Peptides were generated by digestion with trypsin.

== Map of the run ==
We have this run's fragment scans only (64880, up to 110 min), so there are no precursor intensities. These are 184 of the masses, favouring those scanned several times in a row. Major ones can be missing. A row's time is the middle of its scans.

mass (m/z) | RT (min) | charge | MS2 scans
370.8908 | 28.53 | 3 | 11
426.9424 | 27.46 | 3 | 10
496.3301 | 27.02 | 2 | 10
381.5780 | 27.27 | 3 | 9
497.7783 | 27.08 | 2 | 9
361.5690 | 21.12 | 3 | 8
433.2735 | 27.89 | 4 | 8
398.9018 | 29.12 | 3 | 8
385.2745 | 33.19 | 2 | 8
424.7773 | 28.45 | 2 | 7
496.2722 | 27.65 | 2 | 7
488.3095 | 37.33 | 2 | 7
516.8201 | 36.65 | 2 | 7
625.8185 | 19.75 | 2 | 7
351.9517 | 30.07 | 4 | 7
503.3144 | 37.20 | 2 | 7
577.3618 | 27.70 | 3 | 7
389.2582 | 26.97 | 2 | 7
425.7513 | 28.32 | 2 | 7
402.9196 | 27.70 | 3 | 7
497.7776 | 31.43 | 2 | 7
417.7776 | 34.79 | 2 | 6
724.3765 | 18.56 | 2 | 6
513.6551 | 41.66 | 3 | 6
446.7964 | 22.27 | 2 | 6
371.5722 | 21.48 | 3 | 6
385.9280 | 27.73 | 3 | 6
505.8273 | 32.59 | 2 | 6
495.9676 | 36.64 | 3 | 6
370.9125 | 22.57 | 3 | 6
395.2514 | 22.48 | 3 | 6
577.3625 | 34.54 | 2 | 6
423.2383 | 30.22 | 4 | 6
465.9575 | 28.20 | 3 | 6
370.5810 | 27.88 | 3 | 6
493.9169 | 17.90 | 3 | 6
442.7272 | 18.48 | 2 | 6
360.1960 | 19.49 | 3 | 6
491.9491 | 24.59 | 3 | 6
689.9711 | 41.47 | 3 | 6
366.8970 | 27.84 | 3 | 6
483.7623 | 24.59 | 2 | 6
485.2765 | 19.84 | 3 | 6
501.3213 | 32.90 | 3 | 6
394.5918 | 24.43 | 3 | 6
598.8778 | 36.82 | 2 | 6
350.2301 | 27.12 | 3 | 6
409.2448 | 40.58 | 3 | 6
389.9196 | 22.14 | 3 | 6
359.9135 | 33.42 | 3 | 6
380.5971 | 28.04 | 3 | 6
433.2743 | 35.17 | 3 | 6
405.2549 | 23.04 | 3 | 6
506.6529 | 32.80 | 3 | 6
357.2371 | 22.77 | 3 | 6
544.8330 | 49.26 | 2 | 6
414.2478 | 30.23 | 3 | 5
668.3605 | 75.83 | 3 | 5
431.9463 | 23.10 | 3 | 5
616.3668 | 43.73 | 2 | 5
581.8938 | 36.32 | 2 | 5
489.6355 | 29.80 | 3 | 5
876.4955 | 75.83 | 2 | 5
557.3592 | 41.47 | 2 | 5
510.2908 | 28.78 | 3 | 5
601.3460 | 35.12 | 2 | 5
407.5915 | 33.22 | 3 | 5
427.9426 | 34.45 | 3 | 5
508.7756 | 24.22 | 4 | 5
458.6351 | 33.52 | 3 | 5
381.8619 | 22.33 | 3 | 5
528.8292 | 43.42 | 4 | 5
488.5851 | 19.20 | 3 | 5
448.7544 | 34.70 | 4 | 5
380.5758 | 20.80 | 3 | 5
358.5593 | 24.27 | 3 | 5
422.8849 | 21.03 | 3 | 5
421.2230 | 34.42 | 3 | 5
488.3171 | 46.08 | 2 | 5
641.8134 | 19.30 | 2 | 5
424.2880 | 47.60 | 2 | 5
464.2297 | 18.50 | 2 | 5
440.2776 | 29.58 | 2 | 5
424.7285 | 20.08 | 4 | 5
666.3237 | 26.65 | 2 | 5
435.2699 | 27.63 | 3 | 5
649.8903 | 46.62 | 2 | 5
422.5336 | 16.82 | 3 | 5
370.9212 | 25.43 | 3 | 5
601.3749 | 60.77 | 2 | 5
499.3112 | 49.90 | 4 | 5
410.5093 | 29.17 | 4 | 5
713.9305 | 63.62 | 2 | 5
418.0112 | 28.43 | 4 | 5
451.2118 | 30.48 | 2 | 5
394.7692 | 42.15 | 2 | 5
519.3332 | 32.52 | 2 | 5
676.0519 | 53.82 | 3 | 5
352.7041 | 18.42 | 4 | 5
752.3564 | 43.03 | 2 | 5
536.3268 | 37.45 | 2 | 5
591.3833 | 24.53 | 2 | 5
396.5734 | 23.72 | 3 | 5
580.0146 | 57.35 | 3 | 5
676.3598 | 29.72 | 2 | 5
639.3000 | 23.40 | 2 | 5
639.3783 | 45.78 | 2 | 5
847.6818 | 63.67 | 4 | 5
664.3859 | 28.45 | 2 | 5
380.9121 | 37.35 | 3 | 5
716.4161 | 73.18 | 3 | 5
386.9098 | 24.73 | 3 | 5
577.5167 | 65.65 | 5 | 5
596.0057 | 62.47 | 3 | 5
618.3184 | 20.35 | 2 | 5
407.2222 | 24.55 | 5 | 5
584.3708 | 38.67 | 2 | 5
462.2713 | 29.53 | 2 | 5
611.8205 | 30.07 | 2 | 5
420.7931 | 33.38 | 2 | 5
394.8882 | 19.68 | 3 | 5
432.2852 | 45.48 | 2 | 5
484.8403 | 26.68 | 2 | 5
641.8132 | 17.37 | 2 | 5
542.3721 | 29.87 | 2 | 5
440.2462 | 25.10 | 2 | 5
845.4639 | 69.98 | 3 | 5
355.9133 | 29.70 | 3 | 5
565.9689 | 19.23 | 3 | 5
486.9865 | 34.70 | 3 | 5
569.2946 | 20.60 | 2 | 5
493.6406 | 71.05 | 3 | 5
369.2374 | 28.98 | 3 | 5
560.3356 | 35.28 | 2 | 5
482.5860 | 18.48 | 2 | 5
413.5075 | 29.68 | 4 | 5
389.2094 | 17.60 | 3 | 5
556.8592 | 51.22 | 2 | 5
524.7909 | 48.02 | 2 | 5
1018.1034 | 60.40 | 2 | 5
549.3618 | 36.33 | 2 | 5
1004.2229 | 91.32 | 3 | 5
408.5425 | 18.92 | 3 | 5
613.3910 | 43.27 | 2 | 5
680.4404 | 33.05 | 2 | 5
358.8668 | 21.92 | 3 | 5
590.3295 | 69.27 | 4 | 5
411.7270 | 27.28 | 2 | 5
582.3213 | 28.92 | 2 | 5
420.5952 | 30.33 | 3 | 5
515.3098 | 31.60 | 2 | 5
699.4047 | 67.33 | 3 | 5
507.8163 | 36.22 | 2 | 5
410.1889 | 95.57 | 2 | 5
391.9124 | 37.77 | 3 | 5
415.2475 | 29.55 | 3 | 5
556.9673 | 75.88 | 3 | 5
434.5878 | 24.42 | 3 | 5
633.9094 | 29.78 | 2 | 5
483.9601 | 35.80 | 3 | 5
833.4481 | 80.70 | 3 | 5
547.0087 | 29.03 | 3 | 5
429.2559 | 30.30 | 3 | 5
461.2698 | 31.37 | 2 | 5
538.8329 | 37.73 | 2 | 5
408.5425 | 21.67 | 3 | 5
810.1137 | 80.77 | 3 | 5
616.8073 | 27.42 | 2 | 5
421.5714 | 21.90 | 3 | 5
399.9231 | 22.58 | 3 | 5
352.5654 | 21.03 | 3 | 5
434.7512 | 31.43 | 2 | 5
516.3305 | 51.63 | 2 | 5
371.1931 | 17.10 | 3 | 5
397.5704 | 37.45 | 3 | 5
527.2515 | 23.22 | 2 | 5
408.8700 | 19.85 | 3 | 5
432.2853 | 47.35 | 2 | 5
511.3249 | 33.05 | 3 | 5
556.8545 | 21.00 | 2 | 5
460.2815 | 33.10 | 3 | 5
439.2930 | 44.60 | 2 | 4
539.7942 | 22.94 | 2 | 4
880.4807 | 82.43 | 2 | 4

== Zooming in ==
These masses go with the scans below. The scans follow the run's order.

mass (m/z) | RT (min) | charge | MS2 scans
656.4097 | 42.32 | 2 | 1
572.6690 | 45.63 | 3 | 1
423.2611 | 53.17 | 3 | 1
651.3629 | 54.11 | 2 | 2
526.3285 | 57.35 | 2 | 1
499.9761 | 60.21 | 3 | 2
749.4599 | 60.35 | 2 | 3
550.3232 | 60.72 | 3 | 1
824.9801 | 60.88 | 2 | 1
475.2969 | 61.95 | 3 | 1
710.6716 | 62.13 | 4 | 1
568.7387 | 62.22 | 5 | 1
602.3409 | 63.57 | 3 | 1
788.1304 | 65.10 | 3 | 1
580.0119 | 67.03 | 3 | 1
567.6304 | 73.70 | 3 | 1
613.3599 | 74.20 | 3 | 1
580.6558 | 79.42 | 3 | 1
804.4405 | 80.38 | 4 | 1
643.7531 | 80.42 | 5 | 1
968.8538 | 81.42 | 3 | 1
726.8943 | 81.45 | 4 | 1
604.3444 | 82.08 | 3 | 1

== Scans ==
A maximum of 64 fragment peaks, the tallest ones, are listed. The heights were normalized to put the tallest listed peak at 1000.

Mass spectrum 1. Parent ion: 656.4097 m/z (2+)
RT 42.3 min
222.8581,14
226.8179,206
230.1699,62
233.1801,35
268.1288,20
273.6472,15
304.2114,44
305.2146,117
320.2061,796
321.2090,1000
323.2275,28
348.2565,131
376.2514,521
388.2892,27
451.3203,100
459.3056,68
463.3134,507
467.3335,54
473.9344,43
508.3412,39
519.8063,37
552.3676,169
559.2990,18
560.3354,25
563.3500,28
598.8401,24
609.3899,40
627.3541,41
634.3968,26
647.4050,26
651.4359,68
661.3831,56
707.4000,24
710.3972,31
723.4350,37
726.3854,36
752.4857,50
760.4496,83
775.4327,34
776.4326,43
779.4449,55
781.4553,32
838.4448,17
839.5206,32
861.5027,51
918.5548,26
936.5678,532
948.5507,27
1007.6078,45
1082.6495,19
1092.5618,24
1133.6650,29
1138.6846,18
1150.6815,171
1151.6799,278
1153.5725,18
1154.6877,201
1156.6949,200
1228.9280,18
ID: [+304.2071]-APSTVTK[+304.2071] (confidence 0.99)
What each peak is: cleaved tag = 305.2146; a1 = 348.2565; b1 = 376.2514; y1 = 451.3203; y2 = 552.3676; b3 = 560.3354; precursor-H2O 2+ = 647.4050; y3 = 651.4359; b4 = 661.3831; y4 = 752.4857; b5 = 760.4496; y5 = 839.5206; b6 = 861.5027; y6-H2O = 918.5548; y6 = 936.5678

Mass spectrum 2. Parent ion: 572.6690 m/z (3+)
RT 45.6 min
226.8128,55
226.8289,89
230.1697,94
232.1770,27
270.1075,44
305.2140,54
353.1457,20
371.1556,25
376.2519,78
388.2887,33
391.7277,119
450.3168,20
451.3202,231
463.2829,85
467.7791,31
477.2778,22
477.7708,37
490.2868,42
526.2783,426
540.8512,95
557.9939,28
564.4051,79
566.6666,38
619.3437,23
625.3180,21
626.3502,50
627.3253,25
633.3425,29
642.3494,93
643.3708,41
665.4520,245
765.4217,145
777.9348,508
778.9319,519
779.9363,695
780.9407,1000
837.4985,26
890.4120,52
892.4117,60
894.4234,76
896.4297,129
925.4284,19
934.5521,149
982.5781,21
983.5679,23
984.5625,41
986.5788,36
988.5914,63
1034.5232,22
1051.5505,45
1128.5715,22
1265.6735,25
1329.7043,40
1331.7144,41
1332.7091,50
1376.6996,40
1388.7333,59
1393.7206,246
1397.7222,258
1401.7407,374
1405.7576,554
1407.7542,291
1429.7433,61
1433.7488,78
ID: [+304.2071]-ASYRPGDTIK[+304.2071] (confidence 0.99)
What each peak is: int. PGD = 270.1075; cleaved tag = 305.2140; int. PGDT = 371.1556; b1 = 376.2519; b4 2+ = 391.7277; y1 = 451.3202; b2 = 463.2829; y6 2+ = 467.7791; b7 2+ = 526.2783; y2 = 564.4051; precursor-H2O 3+ = 566.6666; b3 = 626.3502; b9 2+ = 633.3425; y3 = 665.4520; b4-NH3 = 765.4217; y5 = 837.4985; y6 = 934.5521; b7-NH3 = 1034.5232; b7 = 1051.5505; b9 = 1265.6735

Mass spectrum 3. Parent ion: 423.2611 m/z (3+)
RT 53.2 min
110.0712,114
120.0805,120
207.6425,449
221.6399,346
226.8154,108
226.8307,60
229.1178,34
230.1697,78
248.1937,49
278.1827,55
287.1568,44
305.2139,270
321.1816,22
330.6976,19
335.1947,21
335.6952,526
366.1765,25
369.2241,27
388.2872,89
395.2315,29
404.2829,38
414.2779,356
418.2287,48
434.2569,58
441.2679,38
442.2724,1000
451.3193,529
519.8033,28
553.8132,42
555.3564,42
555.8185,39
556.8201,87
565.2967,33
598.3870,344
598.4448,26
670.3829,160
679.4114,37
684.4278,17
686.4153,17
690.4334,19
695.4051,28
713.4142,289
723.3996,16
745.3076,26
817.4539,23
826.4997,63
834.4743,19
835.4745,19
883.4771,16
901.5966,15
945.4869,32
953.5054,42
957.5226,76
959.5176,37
ID: LISQLDFK[+304.2071] (confidence 0.65)
What each peak is: Imm-F = 120.0805; int. LD = 229.1178; cleaved tag = 305.2139; b4 = 442.2724; y1 = 451.3193; b5 = 555.3564; y2 = 598.3870; b6 = 670.3829; y3-H2O = 695.4051; y3 = 713.4142; b7 = 817.4539; y4 = 826.4997

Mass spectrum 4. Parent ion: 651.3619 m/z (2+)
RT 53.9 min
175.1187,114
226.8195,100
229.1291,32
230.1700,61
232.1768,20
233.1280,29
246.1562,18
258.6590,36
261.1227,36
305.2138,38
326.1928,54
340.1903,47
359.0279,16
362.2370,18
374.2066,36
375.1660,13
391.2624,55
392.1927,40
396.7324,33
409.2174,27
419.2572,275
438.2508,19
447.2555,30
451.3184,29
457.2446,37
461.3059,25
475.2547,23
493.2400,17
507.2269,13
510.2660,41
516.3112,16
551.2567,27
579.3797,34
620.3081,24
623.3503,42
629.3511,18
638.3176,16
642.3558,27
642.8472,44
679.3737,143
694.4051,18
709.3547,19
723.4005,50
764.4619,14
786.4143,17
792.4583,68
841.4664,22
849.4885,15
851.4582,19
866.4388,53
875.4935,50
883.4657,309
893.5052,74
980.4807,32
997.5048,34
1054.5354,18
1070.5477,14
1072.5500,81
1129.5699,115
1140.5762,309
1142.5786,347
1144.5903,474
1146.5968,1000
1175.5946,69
ID: [+304.2071]-NPYLTYAR (confidence 0.99)
What each peak is: y1 = 175.1187; y2-NH3 = 229.1291; y2 = 246.1562; cleaved tag = 305.2138; int. PYL = 374.2066; a1 = 391.2624; y3-NH3 = 392.1927; y3 = 409.2174; b1 = 419.2572; int. PYLT = 475.2547; y4-NH3 = 493.2400; y4 = 510.2660; b2 = 516.3112; y5 = 623.3503; int. PYLTY = 638.3176; precursor-H2O 2+ = 642.3558; precursor-NH3 2+ = 642.8472; b3 = 679.3737; int. PYLTYA = 709.3547; a4 = 764.4619; y6 = 786.4143; b4 = 792.4583; y7-NH3 = 866.4388; b5-H2O = 875.4935; y7 = 883.4657; b5 = 893.5052

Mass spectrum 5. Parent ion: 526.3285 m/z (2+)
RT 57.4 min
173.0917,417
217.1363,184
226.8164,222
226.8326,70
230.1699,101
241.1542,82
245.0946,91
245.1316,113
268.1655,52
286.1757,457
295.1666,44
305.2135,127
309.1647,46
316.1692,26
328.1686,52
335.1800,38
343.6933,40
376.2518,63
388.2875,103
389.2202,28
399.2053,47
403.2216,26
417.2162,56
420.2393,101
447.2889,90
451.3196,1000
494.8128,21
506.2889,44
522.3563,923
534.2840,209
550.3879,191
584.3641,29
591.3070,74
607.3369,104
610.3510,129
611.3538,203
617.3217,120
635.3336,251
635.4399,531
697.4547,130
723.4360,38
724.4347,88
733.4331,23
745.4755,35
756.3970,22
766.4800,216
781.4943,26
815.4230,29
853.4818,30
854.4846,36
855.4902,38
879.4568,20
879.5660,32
ID: TALMLAK[+304.2071] (confidence 0.98)
What each peak is: b2 = 173.0917; int. LM-CO = 217.1363; int. LM = 245.1316; b3-H2O = 268.1655; b3 = 286.1757; cleaved tag = 305.2135; int. ALM = 316.1692; a4 = 389.2202; b4-H2O = 399.2053; b4 = 417.2162; y1 = 451.3196; y2 = 522.3563; y3 = 635.4399; y4 = 766.4800; y5 = 879.5660

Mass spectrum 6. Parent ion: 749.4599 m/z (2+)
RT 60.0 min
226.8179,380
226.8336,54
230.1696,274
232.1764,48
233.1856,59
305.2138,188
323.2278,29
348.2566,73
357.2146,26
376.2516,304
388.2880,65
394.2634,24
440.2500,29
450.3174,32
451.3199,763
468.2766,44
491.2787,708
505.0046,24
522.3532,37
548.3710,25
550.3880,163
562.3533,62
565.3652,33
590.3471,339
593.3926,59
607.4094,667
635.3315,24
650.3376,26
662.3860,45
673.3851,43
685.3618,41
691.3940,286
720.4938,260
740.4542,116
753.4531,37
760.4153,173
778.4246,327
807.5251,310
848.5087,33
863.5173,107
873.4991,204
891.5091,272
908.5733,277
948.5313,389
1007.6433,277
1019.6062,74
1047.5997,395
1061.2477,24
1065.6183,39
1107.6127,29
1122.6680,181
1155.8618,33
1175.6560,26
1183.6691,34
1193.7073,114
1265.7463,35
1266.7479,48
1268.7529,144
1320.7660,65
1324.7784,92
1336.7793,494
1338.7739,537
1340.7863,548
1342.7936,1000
ID: [+304.2071]-ADVTSLGVK[+304.2071] (confidence 0.99)
What each peak is: cleaved tag = 305.2138; a1 = 348.2566; int. SLGV = 357.2146; b1 = 376.2516; y1 = 451.3199; b2 = 491.2787; y2 = 550.3880; a3 = 562.3533; b3 = 590.3471; y3 = 607.4094; b4-H2O = 673.3851; b4 = 691.3940; y4 = 720.4938; precursor-H2O 2+ = 740.4542; b5-H2O = 760.4153; b5 = 778.4246; y5 = 807.5251; a6 = 863.5173; b6-H2O = 873.4991; b6 = 891.5091; y6 = 908.5733; b7 = 948.5313; y7 = 1007.6433; a8 = 1019.6062; b8 = 1047.5997; y8 = 1122.6680

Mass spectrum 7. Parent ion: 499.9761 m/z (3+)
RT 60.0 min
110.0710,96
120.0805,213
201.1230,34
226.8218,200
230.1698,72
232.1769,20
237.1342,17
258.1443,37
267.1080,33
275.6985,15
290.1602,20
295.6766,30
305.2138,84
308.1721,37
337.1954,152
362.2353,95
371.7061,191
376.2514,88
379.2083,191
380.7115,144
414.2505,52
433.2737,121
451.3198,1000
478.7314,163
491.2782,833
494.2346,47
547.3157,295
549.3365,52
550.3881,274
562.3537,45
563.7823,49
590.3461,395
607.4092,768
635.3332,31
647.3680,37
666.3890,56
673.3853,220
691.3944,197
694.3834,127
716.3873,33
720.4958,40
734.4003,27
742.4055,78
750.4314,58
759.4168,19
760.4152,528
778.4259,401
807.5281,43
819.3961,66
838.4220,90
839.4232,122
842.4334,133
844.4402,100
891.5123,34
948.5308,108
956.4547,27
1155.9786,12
The same neutral mass as scan 6, in a different charge state and at about the same time. Shared peaks include that scan's b5, b6, b7, y1, y2, y3, y4 and y5.
ID: [+304.2071]-ADVTSLGVK[+304.2071] (confidence 0.99)
What each peak is: int. VT = 201.1230; int. SLG = 258.1443; y2 2+ = 275.6985; cleaved tag = 305.2138; b1 = 376.2514; y1 = 451.3198; b2 = 491.2782; y2 = 550.3881; a3 = 562.3537; b3 = 590.3461; y3 = 607.4092; b4-H2O = 673.3853; b4 = 691.3944; y4 = 720.4958; a5 = 750.4314; b5-H2O = 760.4152; b5 = 778.4259; y5 = 807.5281; b6 = 891.5123; b7 = 948.5308

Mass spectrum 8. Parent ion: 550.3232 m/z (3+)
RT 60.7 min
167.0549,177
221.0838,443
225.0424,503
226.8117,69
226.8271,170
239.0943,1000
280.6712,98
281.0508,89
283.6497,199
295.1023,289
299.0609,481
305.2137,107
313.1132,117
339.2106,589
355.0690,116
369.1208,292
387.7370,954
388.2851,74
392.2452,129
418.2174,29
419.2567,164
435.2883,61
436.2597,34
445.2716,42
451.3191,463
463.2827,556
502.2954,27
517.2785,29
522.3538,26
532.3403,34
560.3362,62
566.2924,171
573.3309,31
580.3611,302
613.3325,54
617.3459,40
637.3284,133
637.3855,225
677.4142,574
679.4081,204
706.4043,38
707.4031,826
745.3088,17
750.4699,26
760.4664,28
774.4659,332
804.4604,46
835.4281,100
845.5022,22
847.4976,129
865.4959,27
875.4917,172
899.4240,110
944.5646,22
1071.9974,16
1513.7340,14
ID: [+304.2071]-SAPFPAPPEK[+304.2071] (confidence 0.99)
What each peak is: cleaved tag = 305.2137; y3 2+ = 339.2106; y4 2+ = 387.7370; b1 = 392.2452; a2 = 435.2883; b2-H2O = 445.2716; y1 = 451.3191; b2 = 463.2827; a3 = 532.3403; b3 = 560.3362; y2 = 580.3611; y3 = 677.4142; a4 = 679.4081; b4 = 707.4031; y4 = 774.4659; b5 = 804.4604; y5 = 845.5022; a6 = 847.4976; b6 = 875.4917
Probably mixed in: [+304.2071]-NM[+15.9949]AFDLGEK[+304.2071] (3+), giving b2 = 566.2924; b3 = 637.3284; y3 = 637.3855; y4 = 750.4699; y5 = 865.4959; b5 = 899.4240

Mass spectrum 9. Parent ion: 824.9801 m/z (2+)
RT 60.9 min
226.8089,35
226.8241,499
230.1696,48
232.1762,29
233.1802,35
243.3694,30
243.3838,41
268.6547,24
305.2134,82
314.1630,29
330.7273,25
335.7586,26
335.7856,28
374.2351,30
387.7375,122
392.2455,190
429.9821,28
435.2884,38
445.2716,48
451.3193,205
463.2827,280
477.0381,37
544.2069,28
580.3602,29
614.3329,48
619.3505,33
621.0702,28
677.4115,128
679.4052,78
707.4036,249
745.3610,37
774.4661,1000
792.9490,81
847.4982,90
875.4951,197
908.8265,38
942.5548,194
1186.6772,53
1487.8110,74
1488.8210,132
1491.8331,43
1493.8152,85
The same neutral mass as scan 8, in a different charge state and at about the same time. Recurring here: that scan's b1, b2, b4, b6, y1, y2, y3 and y4.
ID: [+304.2071]-SAPFPAPPEK[+304.2071] (confidence 0.99)
What each peak is: cleaved tag = 305.2134; b1 = 392.2455; a2 = 435.2884; b2-H2O = 445.2716; y1 = 451.3193; b2 = 463.2827; y2 = 580.3602; y3 = 677.4115; a4 = 679.4052; b4 = 707.4036; y4 = 774.4661; a6 = 847.4982; b6 = 875.4951; y6 = 942.5548; y8 = 1186.6772

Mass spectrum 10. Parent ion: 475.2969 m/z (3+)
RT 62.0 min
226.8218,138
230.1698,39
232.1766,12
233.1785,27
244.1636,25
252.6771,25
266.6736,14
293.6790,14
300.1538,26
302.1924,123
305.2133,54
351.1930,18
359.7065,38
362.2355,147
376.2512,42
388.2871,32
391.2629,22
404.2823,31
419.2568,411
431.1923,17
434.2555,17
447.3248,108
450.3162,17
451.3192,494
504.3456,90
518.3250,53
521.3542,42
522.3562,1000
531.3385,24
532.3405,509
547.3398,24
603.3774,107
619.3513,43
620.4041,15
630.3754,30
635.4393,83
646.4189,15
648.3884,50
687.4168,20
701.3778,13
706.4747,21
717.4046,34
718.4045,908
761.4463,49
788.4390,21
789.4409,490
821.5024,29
ID: [+304.2071]-NIADAIAK[+304.2071] (confidence 0.99)
What each peak is: int. IAD = 300.1538; cleaved tag = 305.2133; a1 = 391.2629; b1 = 419.2568; y1 = 451.3192; a2 = 504.3456; y2 = 522.3562; b2 = 532.3405; b3 = 603.3774; y3 = 635.4393; b4-NH3 = 701.3778; y4 = 706.4747; b4 = 718.4045; a5 = 761.4463; b5 = 789.4409; y5 = 821.5024

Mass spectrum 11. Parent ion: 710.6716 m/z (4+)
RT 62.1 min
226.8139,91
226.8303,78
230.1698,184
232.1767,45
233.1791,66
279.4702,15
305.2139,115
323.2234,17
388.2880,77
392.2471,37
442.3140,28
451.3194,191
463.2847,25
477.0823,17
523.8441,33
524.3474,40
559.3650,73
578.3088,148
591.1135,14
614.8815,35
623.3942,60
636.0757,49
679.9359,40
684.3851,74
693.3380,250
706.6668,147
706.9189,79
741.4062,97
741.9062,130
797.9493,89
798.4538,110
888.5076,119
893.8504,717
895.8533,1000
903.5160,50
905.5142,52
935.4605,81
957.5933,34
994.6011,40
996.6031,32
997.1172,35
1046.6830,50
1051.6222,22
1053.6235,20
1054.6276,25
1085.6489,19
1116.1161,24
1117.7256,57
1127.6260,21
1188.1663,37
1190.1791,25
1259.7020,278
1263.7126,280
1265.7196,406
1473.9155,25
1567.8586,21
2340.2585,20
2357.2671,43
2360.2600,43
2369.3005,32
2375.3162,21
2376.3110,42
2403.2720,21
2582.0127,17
ID: [+304.2071]-SADDLEK[+304.2071]NIQAYK[+304.2071]K[+304.2071] (confidence 0.99)
What each peak is: cleaved tag = 305.2139; b1 = 392.2471; y2 2+ = 442.3140; y1 = 451.3194; b2 = 463.2847; y3 2+ = 523.8441; y3 2+ 13C = 524.3474; y4 2+ = 559.3650; b3 = 578.3088; y5-NH3 2+ = 614.8815; y5 2+ = 623.3942; y6 2+ = 679.9359; b7 2+ = 684.3851; b4 = 693.3380; b8 2+ = 741.4062; b8 2+ 13C = 741.9062; b9 2+ = 797.9493; b9 2+ 13C = 798.4538; b6 = 935.4605; y3 = 1046.6830; y4 = 1117.7256

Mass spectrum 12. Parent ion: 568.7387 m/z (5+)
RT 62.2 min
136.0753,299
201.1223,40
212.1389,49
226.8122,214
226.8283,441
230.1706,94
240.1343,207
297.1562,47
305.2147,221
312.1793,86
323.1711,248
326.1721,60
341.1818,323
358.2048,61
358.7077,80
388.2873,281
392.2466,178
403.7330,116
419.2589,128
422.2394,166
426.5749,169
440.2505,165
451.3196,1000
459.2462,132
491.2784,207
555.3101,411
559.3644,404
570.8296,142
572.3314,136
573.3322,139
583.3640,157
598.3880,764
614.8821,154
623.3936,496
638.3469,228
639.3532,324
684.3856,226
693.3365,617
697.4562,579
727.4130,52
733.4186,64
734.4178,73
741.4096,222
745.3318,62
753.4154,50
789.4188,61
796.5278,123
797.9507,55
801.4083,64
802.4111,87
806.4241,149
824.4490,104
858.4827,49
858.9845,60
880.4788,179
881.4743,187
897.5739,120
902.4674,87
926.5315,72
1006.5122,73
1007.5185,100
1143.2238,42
The same neutral mass as scan 11, in a different charge state and at about the same time. The peaks in common include scan 11's b1, b4, b7 2+, b8 2+, b9 2+, y1, y4 2+ and y5 2+.
ID: [+304.2071]-SADDLEK[+304.2071]NIQAYK[+304.2071]K[+304.2071] (confidence 0.99)
What each peak is: Imm-Y = 136.0753; cleaved tag = 305.2147; b1 = 392.2466; y1 = 451.3196; y4 2+ = 559.3644; y5-NH3 2+ = 614.8821; y5 2+ = 623.3936; b7 2+ = 684.3856; b4 = 693.3365; b8 2+ = 741.4096; b9 2+ = 797.9507; b5 = 806.4241
Probably mixed in: [+304.2071]-EGFYNNTIFHR (3+), giving y2 = 312.1793; y3 = 459.2462; b2 = 491.2784; y4 = 572.3314; b3 = 638.3469; b4 = 801.4083

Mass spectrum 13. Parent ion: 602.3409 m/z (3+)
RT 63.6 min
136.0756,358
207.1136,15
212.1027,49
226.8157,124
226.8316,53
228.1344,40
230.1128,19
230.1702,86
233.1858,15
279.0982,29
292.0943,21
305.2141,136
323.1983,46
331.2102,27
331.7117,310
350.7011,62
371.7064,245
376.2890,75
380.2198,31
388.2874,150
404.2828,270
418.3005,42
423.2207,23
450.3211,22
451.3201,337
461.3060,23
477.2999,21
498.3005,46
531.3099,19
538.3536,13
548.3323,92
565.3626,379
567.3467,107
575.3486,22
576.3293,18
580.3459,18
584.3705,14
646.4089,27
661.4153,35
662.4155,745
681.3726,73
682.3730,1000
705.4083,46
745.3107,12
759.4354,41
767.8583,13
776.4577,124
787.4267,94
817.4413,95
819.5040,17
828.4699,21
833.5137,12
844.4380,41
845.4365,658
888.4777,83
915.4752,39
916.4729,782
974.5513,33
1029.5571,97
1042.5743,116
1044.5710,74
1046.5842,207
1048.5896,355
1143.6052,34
ID: [+304.2071]-VYDYAINPNK[+304.2071] (confidence 0.99)
What each peak is: Imm-Y = 136.0756; int. NP = 212.1027; int. IN = 228.1344; int. YD = 279.0982; cleaved tag = 305.2141; y3-NH3 2+ = 323.1983; y3 2+ = 331.7117; a1 = 376.2890; y4-NH3 2+ = 380.2198; b1 = 404.2828; y1 = 451.3201; y2-NH3 = 548.3323; y2 = 565.3626; b2 = 567.3467; y3 = 662.4155; b3 = 682.3730; y4-NH3 = 759.4354; y4 = 776.4577; a4 = 817.4413; b4 = 845.4365; a5 = 888.4777; b5 = 916.4729; b6 = 1029.5571; b7 = 1143.6052

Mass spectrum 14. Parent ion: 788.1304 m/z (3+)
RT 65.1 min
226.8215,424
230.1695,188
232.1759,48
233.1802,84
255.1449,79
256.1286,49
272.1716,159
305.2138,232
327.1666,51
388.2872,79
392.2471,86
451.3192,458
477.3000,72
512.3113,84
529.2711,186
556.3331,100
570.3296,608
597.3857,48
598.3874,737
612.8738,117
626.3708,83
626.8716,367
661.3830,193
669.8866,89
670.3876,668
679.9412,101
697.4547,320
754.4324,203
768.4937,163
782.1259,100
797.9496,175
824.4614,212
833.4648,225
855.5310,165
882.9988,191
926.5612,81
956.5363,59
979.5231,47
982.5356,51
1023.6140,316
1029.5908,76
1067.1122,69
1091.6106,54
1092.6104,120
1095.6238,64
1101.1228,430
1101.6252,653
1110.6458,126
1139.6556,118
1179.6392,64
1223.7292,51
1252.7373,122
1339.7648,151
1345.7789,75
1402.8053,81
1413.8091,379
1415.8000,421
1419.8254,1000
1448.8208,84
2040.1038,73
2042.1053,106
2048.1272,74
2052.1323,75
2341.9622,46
ID: [+304.2071]-SK[+304.2071]EGEISPASAVFK[+304.2071] (confidence 0.99)
What each peak is: int. SPA = 256.1286; cleaved tag = 305.2138; int. PASA = 327.1666; b1 = 392.2471; y1 = 451.3192; b3 2+ = 477.3000; y7 2+ = 512.3113; b5 2+ = 570.3296; y2 = 598.3874; b6 2+ = 626.8716; b7-H2O 2+ = 661.3830; b7 2+ = 670.3876; y3 = 697.4547; b9 2+ = 754.4324; y4 = 768.4937; precursor-H2O 3+ = 782.1259; b10 2+ = 797.9496; b11-H2O 2+ = 824.4614; b11 2+ = 833.4648; y5 = 855.5310; b12 2+ = 882.9988; y6 = 926.5612; b13 2+ = 956.5363; y7 = 1023.6140; y8 = 1110.6458; b5 = 1139.6556; y9 = 1223.7292; b6 = 1252.7373; b7 = 1339.7648

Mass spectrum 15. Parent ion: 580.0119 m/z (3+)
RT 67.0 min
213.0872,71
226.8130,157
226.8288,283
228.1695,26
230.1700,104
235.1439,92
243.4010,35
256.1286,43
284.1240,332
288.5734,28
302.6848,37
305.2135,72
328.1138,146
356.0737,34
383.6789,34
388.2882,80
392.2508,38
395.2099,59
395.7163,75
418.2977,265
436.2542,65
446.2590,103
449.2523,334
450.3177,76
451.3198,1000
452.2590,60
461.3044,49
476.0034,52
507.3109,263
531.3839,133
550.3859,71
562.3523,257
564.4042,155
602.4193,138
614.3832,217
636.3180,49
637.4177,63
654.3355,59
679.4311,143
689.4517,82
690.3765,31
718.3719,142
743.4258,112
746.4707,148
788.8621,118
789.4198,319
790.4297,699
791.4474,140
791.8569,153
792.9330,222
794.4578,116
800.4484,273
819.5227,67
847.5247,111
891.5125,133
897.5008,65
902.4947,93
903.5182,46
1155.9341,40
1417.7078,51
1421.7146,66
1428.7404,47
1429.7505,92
ID: [+304.2071]-LIASGTPDDLK[+304.2071] (confidence 0.99)
What each peak is: int. GTP = 256.1286; cleaved tag = 305.2135; int. PDD = 328.1138; b1 = 418.2977; y5 2+ = 446.2590; y1 = 451.3198; b2 = 531.3839; y2 = 564.4042; b3 = 602.4193; y3 = 679.4311; b4 = 689.4517; b5 = 746.4707; y4 = 794.4578; a6 = 819.5227; b6 = 847.5247; y5 = 891.5125

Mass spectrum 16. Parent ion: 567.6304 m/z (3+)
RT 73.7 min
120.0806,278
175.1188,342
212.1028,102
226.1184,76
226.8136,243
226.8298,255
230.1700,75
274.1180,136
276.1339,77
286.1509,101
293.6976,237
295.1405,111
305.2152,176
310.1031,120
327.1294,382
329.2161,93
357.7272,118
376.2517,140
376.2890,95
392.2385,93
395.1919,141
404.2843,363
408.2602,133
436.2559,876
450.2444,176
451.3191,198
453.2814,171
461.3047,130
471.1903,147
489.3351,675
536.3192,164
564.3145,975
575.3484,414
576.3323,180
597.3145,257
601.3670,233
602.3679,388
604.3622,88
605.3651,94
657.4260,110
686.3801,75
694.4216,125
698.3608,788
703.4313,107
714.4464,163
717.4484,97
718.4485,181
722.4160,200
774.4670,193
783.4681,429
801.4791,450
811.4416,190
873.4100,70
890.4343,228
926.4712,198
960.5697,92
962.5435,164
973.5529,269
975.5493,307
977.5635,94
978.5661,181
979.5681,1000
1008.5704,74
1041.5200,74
ID: [+304.2071]-MQPNDITFFQR (confidence 0.99)
What each peak is: Imm-F = 120.0806; y1 = 175.1188; y2-NH3 = 286.1509; cleaved tag = 305.2152; int. PND = 327.1294; a1 = 408.2602; b1 = 436.2559; y3 = 450.2444; a2 = 536.3192; b2 = 564.3145; y4 = 597.3145; y5 = 698.3608; y6 = 811.4416; b5-NH3 = 873.4100; b5 = 890.4343; y7 = 926.4712

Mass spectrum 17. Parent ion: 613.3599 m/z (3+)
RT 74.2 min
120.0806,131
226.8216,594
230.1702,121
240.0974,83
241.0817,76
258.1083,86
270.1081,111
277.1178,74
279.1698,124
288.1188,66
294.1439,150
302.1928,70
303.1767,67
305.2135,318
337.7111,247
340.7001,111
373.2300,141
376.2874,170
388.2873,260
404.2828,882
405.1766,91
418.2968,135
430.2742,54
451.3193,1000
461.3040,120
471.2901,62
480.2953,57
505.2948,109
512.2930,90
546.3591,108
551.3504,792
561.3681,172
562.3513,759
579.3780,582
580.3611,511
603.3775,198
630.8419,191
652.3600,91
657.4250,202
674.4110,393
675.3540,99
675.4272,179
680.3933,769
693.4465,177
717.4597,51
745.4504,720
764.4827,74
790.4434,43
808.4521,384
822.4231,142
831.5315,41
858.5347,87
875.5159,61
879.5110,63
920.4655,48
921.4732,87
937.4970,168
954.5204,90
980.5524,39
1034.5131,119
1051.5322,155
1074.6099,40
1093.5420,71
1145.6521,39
ID: [+304.2071]-LQGAALTDALEK[+304.2071] (confidence 0.90)
What each peak is: int. TDA-H2O = 270.1081; int. TDA = 288.1188; cleaved tag = 305.2135; b1 = 418.2968; y1 = 451.3193; b2 = 546.3591; y2-H2O = 562.3513; y2 = 580.3611; b3 = 603.3775; b4 = 674.4110; y3 = 693.4465; a5 = 717.4597; b5 = 745.4504; y4 = 764.4827; b6 = 858.5347; y5 = 879.5110; y6 = 980.5524; b8 = 1074.6099; b9 = 1145.6521

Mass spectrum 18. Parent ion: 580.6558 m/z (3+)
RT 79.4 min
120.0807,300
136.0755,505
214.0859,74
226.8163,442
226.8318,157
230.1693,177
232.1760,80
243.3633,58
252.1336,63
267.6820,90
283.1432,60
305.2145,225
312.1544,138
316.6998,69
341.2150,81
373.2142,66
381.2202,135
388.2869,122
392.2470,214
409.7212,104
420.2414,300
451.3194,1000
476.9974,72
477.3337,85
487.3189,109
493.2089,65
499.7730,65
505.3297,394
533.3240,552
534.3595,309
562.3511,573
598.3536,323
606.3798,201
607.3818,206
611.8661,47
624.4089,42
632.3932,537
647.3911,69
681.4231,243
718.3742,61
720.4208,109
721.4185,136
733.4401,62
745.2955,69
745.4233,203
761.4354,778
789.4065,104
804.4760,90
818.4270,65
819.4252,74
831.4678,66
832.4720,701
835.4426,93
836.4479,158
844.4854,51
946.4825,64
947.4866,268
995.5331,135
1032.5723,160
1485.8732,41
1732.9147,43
ID: [+304.2071]-DIVEAYFM[+15.9949]K[+304.2071] (confidence 0.99)
What each peak is: Imm-F = 120.0807; Imm-Y = 136.0755; cleaved tag = 305.2145; y3-CH4SO 2+ = 341.2150; y3 2+ = 373.2142; a1 = 392.2470; b1 = 420.2414; y1 = 451.3194; a2 = 505.3297; b2 = 533.3240; y2-CH4SO = 534.3595; y2 = 598.3536; b3 = 632.3932; y3-CH4SO = 681.4231; a4 = 733.4401; y3 = 745.4233; b4 = 761.4354; a5 = 804.4760; b5 = 832.4720; y4-CH4SO = 844.4854; b6 = 995.5331

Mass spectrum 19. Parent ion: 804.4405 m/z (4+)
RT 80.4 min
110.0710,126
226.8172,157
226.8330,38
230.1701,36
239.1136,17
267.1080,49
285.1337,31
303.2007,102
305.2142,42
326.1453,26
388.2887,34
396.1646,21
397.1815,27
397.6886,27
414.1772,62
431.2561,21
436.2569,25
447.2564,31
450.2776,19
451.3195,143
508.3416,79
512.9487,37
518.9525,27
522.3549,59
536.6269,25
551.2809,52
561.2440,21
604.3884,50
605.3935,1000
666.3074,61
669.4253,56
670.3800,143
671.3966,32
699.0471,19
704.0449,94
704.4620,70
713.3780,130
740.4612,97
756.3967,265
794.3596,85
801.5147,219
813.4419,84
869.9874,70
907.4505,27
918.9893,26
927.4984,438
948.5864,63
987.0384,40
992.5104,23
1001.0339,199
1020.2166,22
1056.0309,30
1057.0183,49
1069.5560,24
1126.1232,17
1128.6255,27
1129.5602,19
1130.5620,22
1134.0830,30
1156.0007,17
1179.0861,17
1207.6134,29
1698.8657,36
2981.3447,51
ID: [+304.2071]-MDDQLK[+304.2071]QSALDFHEFPVPGK[+304.2071] (confidence 0.99)
What each peak is: Imm-H = 110.0710; int. HE-CO = 239.1136; int. HE = 267.1080; int. FH = 285.1337; y3 2+ = 303.2007; cleaved tag = 305.2142; int. FHE-H2O = 396.1646; int. FHE = 414.1772; b1 = 436.2569; y1 = 451.3195; y2 = 508.3416; b2 = 551.2809; int. FHEF = 561.2440; y3 = 605.3935; b3 = 666.3074; b6 2+ = 670.3800; y4 = 704.4620; b13 3+ = 713.3780; b14 3+ = 756.3967; b4 = 794.3596; y5 = 801.5147; b9 2+ = 813.4419; b10 2+ = 869.9874; b5 = 907.4505; b11-NH3 2+ = 918.9893; b11 2+ = 927.4984; y6 = 948.5864; b12-NH3 2+ = 992.5104; b12 2+ = 1001.0339; b13 2+ = 1069.5560; b14 2+ = 1134.0830; b15 2+ = 1207.6134

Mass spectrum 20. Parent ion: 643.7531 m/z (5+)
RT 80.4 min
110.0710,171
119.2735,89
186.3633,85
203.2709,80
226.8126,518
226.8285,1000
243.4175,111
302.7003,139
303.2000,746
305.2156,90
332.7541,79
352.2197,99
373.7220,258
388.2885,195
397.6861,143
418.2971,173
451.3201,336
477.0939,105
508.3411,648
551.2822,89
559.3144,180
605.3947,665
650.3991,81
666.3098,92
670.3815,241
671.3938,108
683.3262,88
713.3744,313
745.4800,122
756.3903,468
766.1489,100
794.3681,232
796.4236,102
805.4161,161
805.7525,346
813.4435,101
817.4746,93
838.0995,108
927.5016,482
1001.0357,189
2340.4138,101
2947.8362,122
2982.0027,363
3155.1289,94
The same neutral mass as scan 19, in a different charge state and at about the same time. Shared peaks include that scan's b11 2+, b12 2+, b13 3+, b14 3+, y1, y2, y3 and y3 2+.
ID: [+304.2071]-MDDQLK[+304.2071]QSALDFHEFPVPGK[+304.2071] (confidence 0.99)
What each peak is: Imm-H = 110.0710; y3 2+ = 303.2000; cleaved tag = 305.2156; y1 = 451.3201; y2 = 508.3411; b2 = 551.2822; y3 = 605.3947; b3 = 666.3098; b6 2+ = 670.3815; b13 3+ = 713.3744; b14 3+ = 756.3903; b4 = 794.3681; b15 3+ = 805.4161; b15 3+ 13C = 805.7525; b9 2+ = 813.4435; b11 2+ = 927.5016; b12 2+ = 1001.0357

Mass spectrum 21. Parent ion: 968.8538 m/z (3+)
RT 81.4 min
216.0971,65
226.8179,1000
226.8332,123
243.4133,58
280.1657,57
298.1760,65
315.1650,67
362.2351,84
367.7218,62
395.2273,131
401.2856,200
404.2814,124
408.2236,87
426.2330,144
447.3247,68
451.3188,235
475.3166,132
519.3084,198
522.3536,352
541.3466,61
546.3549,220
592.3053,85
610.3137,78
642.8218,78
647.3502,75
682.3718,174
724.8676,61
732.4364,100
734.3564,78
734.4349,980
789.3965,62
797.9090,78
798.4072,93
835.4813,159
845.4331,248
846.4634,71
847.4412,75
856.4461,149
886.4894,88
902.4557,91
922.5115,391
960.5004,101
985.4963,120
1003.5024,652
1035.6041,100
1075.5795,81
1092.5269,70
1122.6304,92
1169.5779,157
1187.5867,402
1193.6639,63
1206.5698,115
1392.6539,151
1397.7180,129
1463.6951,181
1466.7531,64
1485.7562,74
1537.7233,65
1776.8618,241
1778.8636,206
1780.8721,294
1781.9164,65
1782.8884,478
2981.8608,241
ID: [+304.2071]-VN[+0.9840]YYGTPSPLSQVASISTPDAK[+304.2071] (confidence 0.99)
What each peak is: int. SQ = 216.0971; int. SPL-H2O = 280.1657; int. SPL = 298.1760; int. SQV = 315.1650; y4 2+ = 367.7218; int. PSPL = 395.2273; b1 = 404.2814; int. PLSQ = 426.2330; y1 = 451.3188; b2 = 519.3084; y2 = 522.3536; int. PSPLSQ = 610.3137; b3 = 682.3718; y4 = 734.4349; y5 = 835.4813; b4 = 845.4331; b5 = 902.4557; y6 = 922.5115; b6-H2O = 985.4963; b6 = 1003.5024; y7 = 1035.6041; y8 = 1122.6304; b8-H2O = 1169.5779; b8 = 1187.5867; y9 = 1193.6639; b10 = 1397.7180; b11-H2O = 1466.7531

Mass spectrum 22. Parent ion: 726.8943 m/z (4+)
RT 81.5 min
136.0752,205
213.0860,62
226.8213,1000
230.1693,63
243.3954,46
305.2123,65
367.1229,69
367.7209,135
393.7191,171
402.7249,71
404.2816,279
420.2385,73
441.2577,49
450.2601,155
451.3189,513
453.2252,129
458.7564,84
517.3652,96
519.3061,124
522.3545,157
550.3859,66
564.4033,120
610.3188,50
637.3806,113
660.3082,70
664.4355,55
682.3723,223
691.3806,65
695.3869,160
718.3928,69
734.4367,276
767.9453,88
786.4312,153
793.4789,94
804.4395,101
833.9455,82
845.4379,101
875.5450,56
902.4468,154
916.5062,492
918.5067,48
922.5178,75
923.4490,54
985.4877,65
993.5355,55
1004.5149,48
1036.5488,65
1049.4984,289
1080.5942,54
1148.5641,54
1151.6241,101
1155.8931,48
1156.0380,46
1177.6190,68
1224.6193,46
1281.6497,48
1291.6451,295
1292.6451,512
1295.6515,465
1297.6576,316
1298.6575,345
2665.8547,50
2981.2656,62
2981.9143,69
Same neutral mass as scan 21, at another charge and at about the same time. Shared peaks include that scan's b3, b4, b5, y1, y2, y4, y4 2+ and y6.
ID: [+304.2071]-VN[+0.9840]YYGTPSPLSQVASISTPDAK[+304.2071] (confidence 0.90)
What each peak is: Imm-Y = 136.0752; cleaved tag = 305.2123; y4 2+ = 367.7209; b1 = 404.2816; y1 = 451.3189; b2 = 519.3061; y2 = 522.3545; int. PSPLSQ = 610.3188; y3 = 637.3806; b3 = 682.3723; y4 = 734.4367; b4 = 845.4379; b5 = 902.4468; y6 = 922.5178; b6-H2O = 985.4877; y17-NH3 2+ = 993.5355

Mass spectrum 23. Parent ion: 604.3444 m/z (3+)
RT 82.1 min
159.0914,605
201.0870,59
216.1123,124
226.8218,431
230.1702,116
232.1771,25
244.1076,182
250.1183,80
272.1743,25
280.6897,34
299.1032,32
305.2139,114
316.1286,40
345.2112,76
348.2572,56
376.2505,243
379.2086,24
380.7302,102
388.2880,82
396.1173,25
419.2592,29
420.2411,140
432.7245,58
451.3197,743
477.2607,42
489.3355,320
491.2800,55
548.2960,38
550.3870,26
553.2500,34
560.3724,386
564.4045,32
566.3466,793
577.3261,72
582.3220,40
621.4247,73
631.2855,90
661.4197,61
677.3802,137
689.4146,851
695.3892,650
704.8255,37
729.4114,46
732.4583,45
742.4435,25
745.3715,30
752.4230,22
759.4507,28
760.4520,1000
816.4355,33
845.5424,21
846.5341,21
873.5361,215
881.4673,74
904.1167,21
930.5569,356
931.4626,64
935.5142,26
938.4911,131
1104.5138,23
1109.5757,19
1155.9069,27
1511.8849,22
ID: [+304.2071]-AIAEALGWEDK[+304.2071] (confidence 0.99)
What each peak is: Imm-W = 159.0914; int. AE = 201.0870; int. GW-CO = 216.1123; int. GW = 244.1076; cleaved tag = 305.2139; int. WE = 316.1286; a1 = 348.2572; b1 = 376.2505; y4-NH3 2+ = 432.7245; y1 = 451.3197; b2 = 489.3355; b3 = 560.3724; y2 = 566.3466; a4 = 661.4197; y3-H2O = 677.3802; b4 = 689.4146; y3 = 695.3892; a5 = 732.4583; b5-H2O = 742.4435; b5 = 760.4520; a6 = 845.5424; b6 = 873.5361; y4 = 881.4673; b7 = 930.5569; y5 = 938.4911

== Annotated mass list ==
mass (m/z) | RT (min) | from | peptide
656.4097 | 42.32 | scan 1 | [+304.2071]-APSTVTK[+304.2071]
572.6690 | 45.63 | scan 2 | [+304.2071]-ASYRPGDTIK[+304.2071]
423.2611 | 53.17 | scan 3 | LISQLDFK[+304.2071] (uncertain)
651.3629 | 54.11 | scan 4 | [+304.2071]-NPYLTYAR
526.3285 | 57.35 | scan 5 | TALMLAK[+304.2071]
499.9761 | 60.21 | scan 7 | [+304.2071]-ADVTSLGVK[+304.2071]
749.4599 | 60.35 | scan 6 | [+304.2071]-ADVTSLGVK[+304.2071]
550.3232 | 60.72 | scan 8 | [+304.2071]-SAPFPAPPEK[+304.2071]
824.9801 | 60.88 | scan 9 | [+304.2071]-SAPFPAPPEK[+304.2071]
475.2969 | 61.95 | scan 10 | [+304.2071]-NIADAIAK[+304.2071]
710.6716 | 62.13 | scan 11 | [+304.2071]-SADDLEK[+304.2071]NIQAYK[+304.2071]K[+304.2071]
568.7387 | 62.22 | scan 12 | [+304.2071]-SADDLEK[+304.2071]NIQAYK[+304.2071]K[+304.2071]
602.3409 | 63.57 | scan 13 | [+304.2071]-VYDYAINPNK[+304.2071]
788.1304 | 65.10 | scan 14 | [+304.2071]-SK[+304.2071]EGEISPASAVFK[+304.2071]
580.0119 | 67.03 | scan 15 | [+304.2071]-LIASGTPDDLK[+304.2071]
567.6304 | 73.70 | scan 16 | [+304.2071]-MQPNDITFFQR
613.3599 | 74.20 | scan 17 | [+304.2071]-LQGAALTDALEK[+304.2071]
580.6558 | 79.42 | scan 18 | [+304.2071]-DIVEAYFM[+15.9949]K[+304.2071]
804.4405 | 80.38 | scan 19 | [+304.2071]-MDDQLK[+304.2071]QSALDFHEFPVPGK[+304.2071]
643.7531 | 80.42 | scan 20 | [+304.2071]-MDDQLK[+304.2071]QSALDFHEFPVPGK[+304.2071]
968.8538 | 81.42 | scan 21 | [+304.2071]-VN[+0.9840]YYGTPSPLSQVASISTPDAK[+304.2071]
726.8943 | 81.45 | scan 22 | [+304.2071]-VN[+0.9840]YYGTPSPLSQVASISTPDAK[+304.2071]
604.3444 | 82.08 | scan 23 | [+304.2071]-AIAEALGWEDK[+304.2071]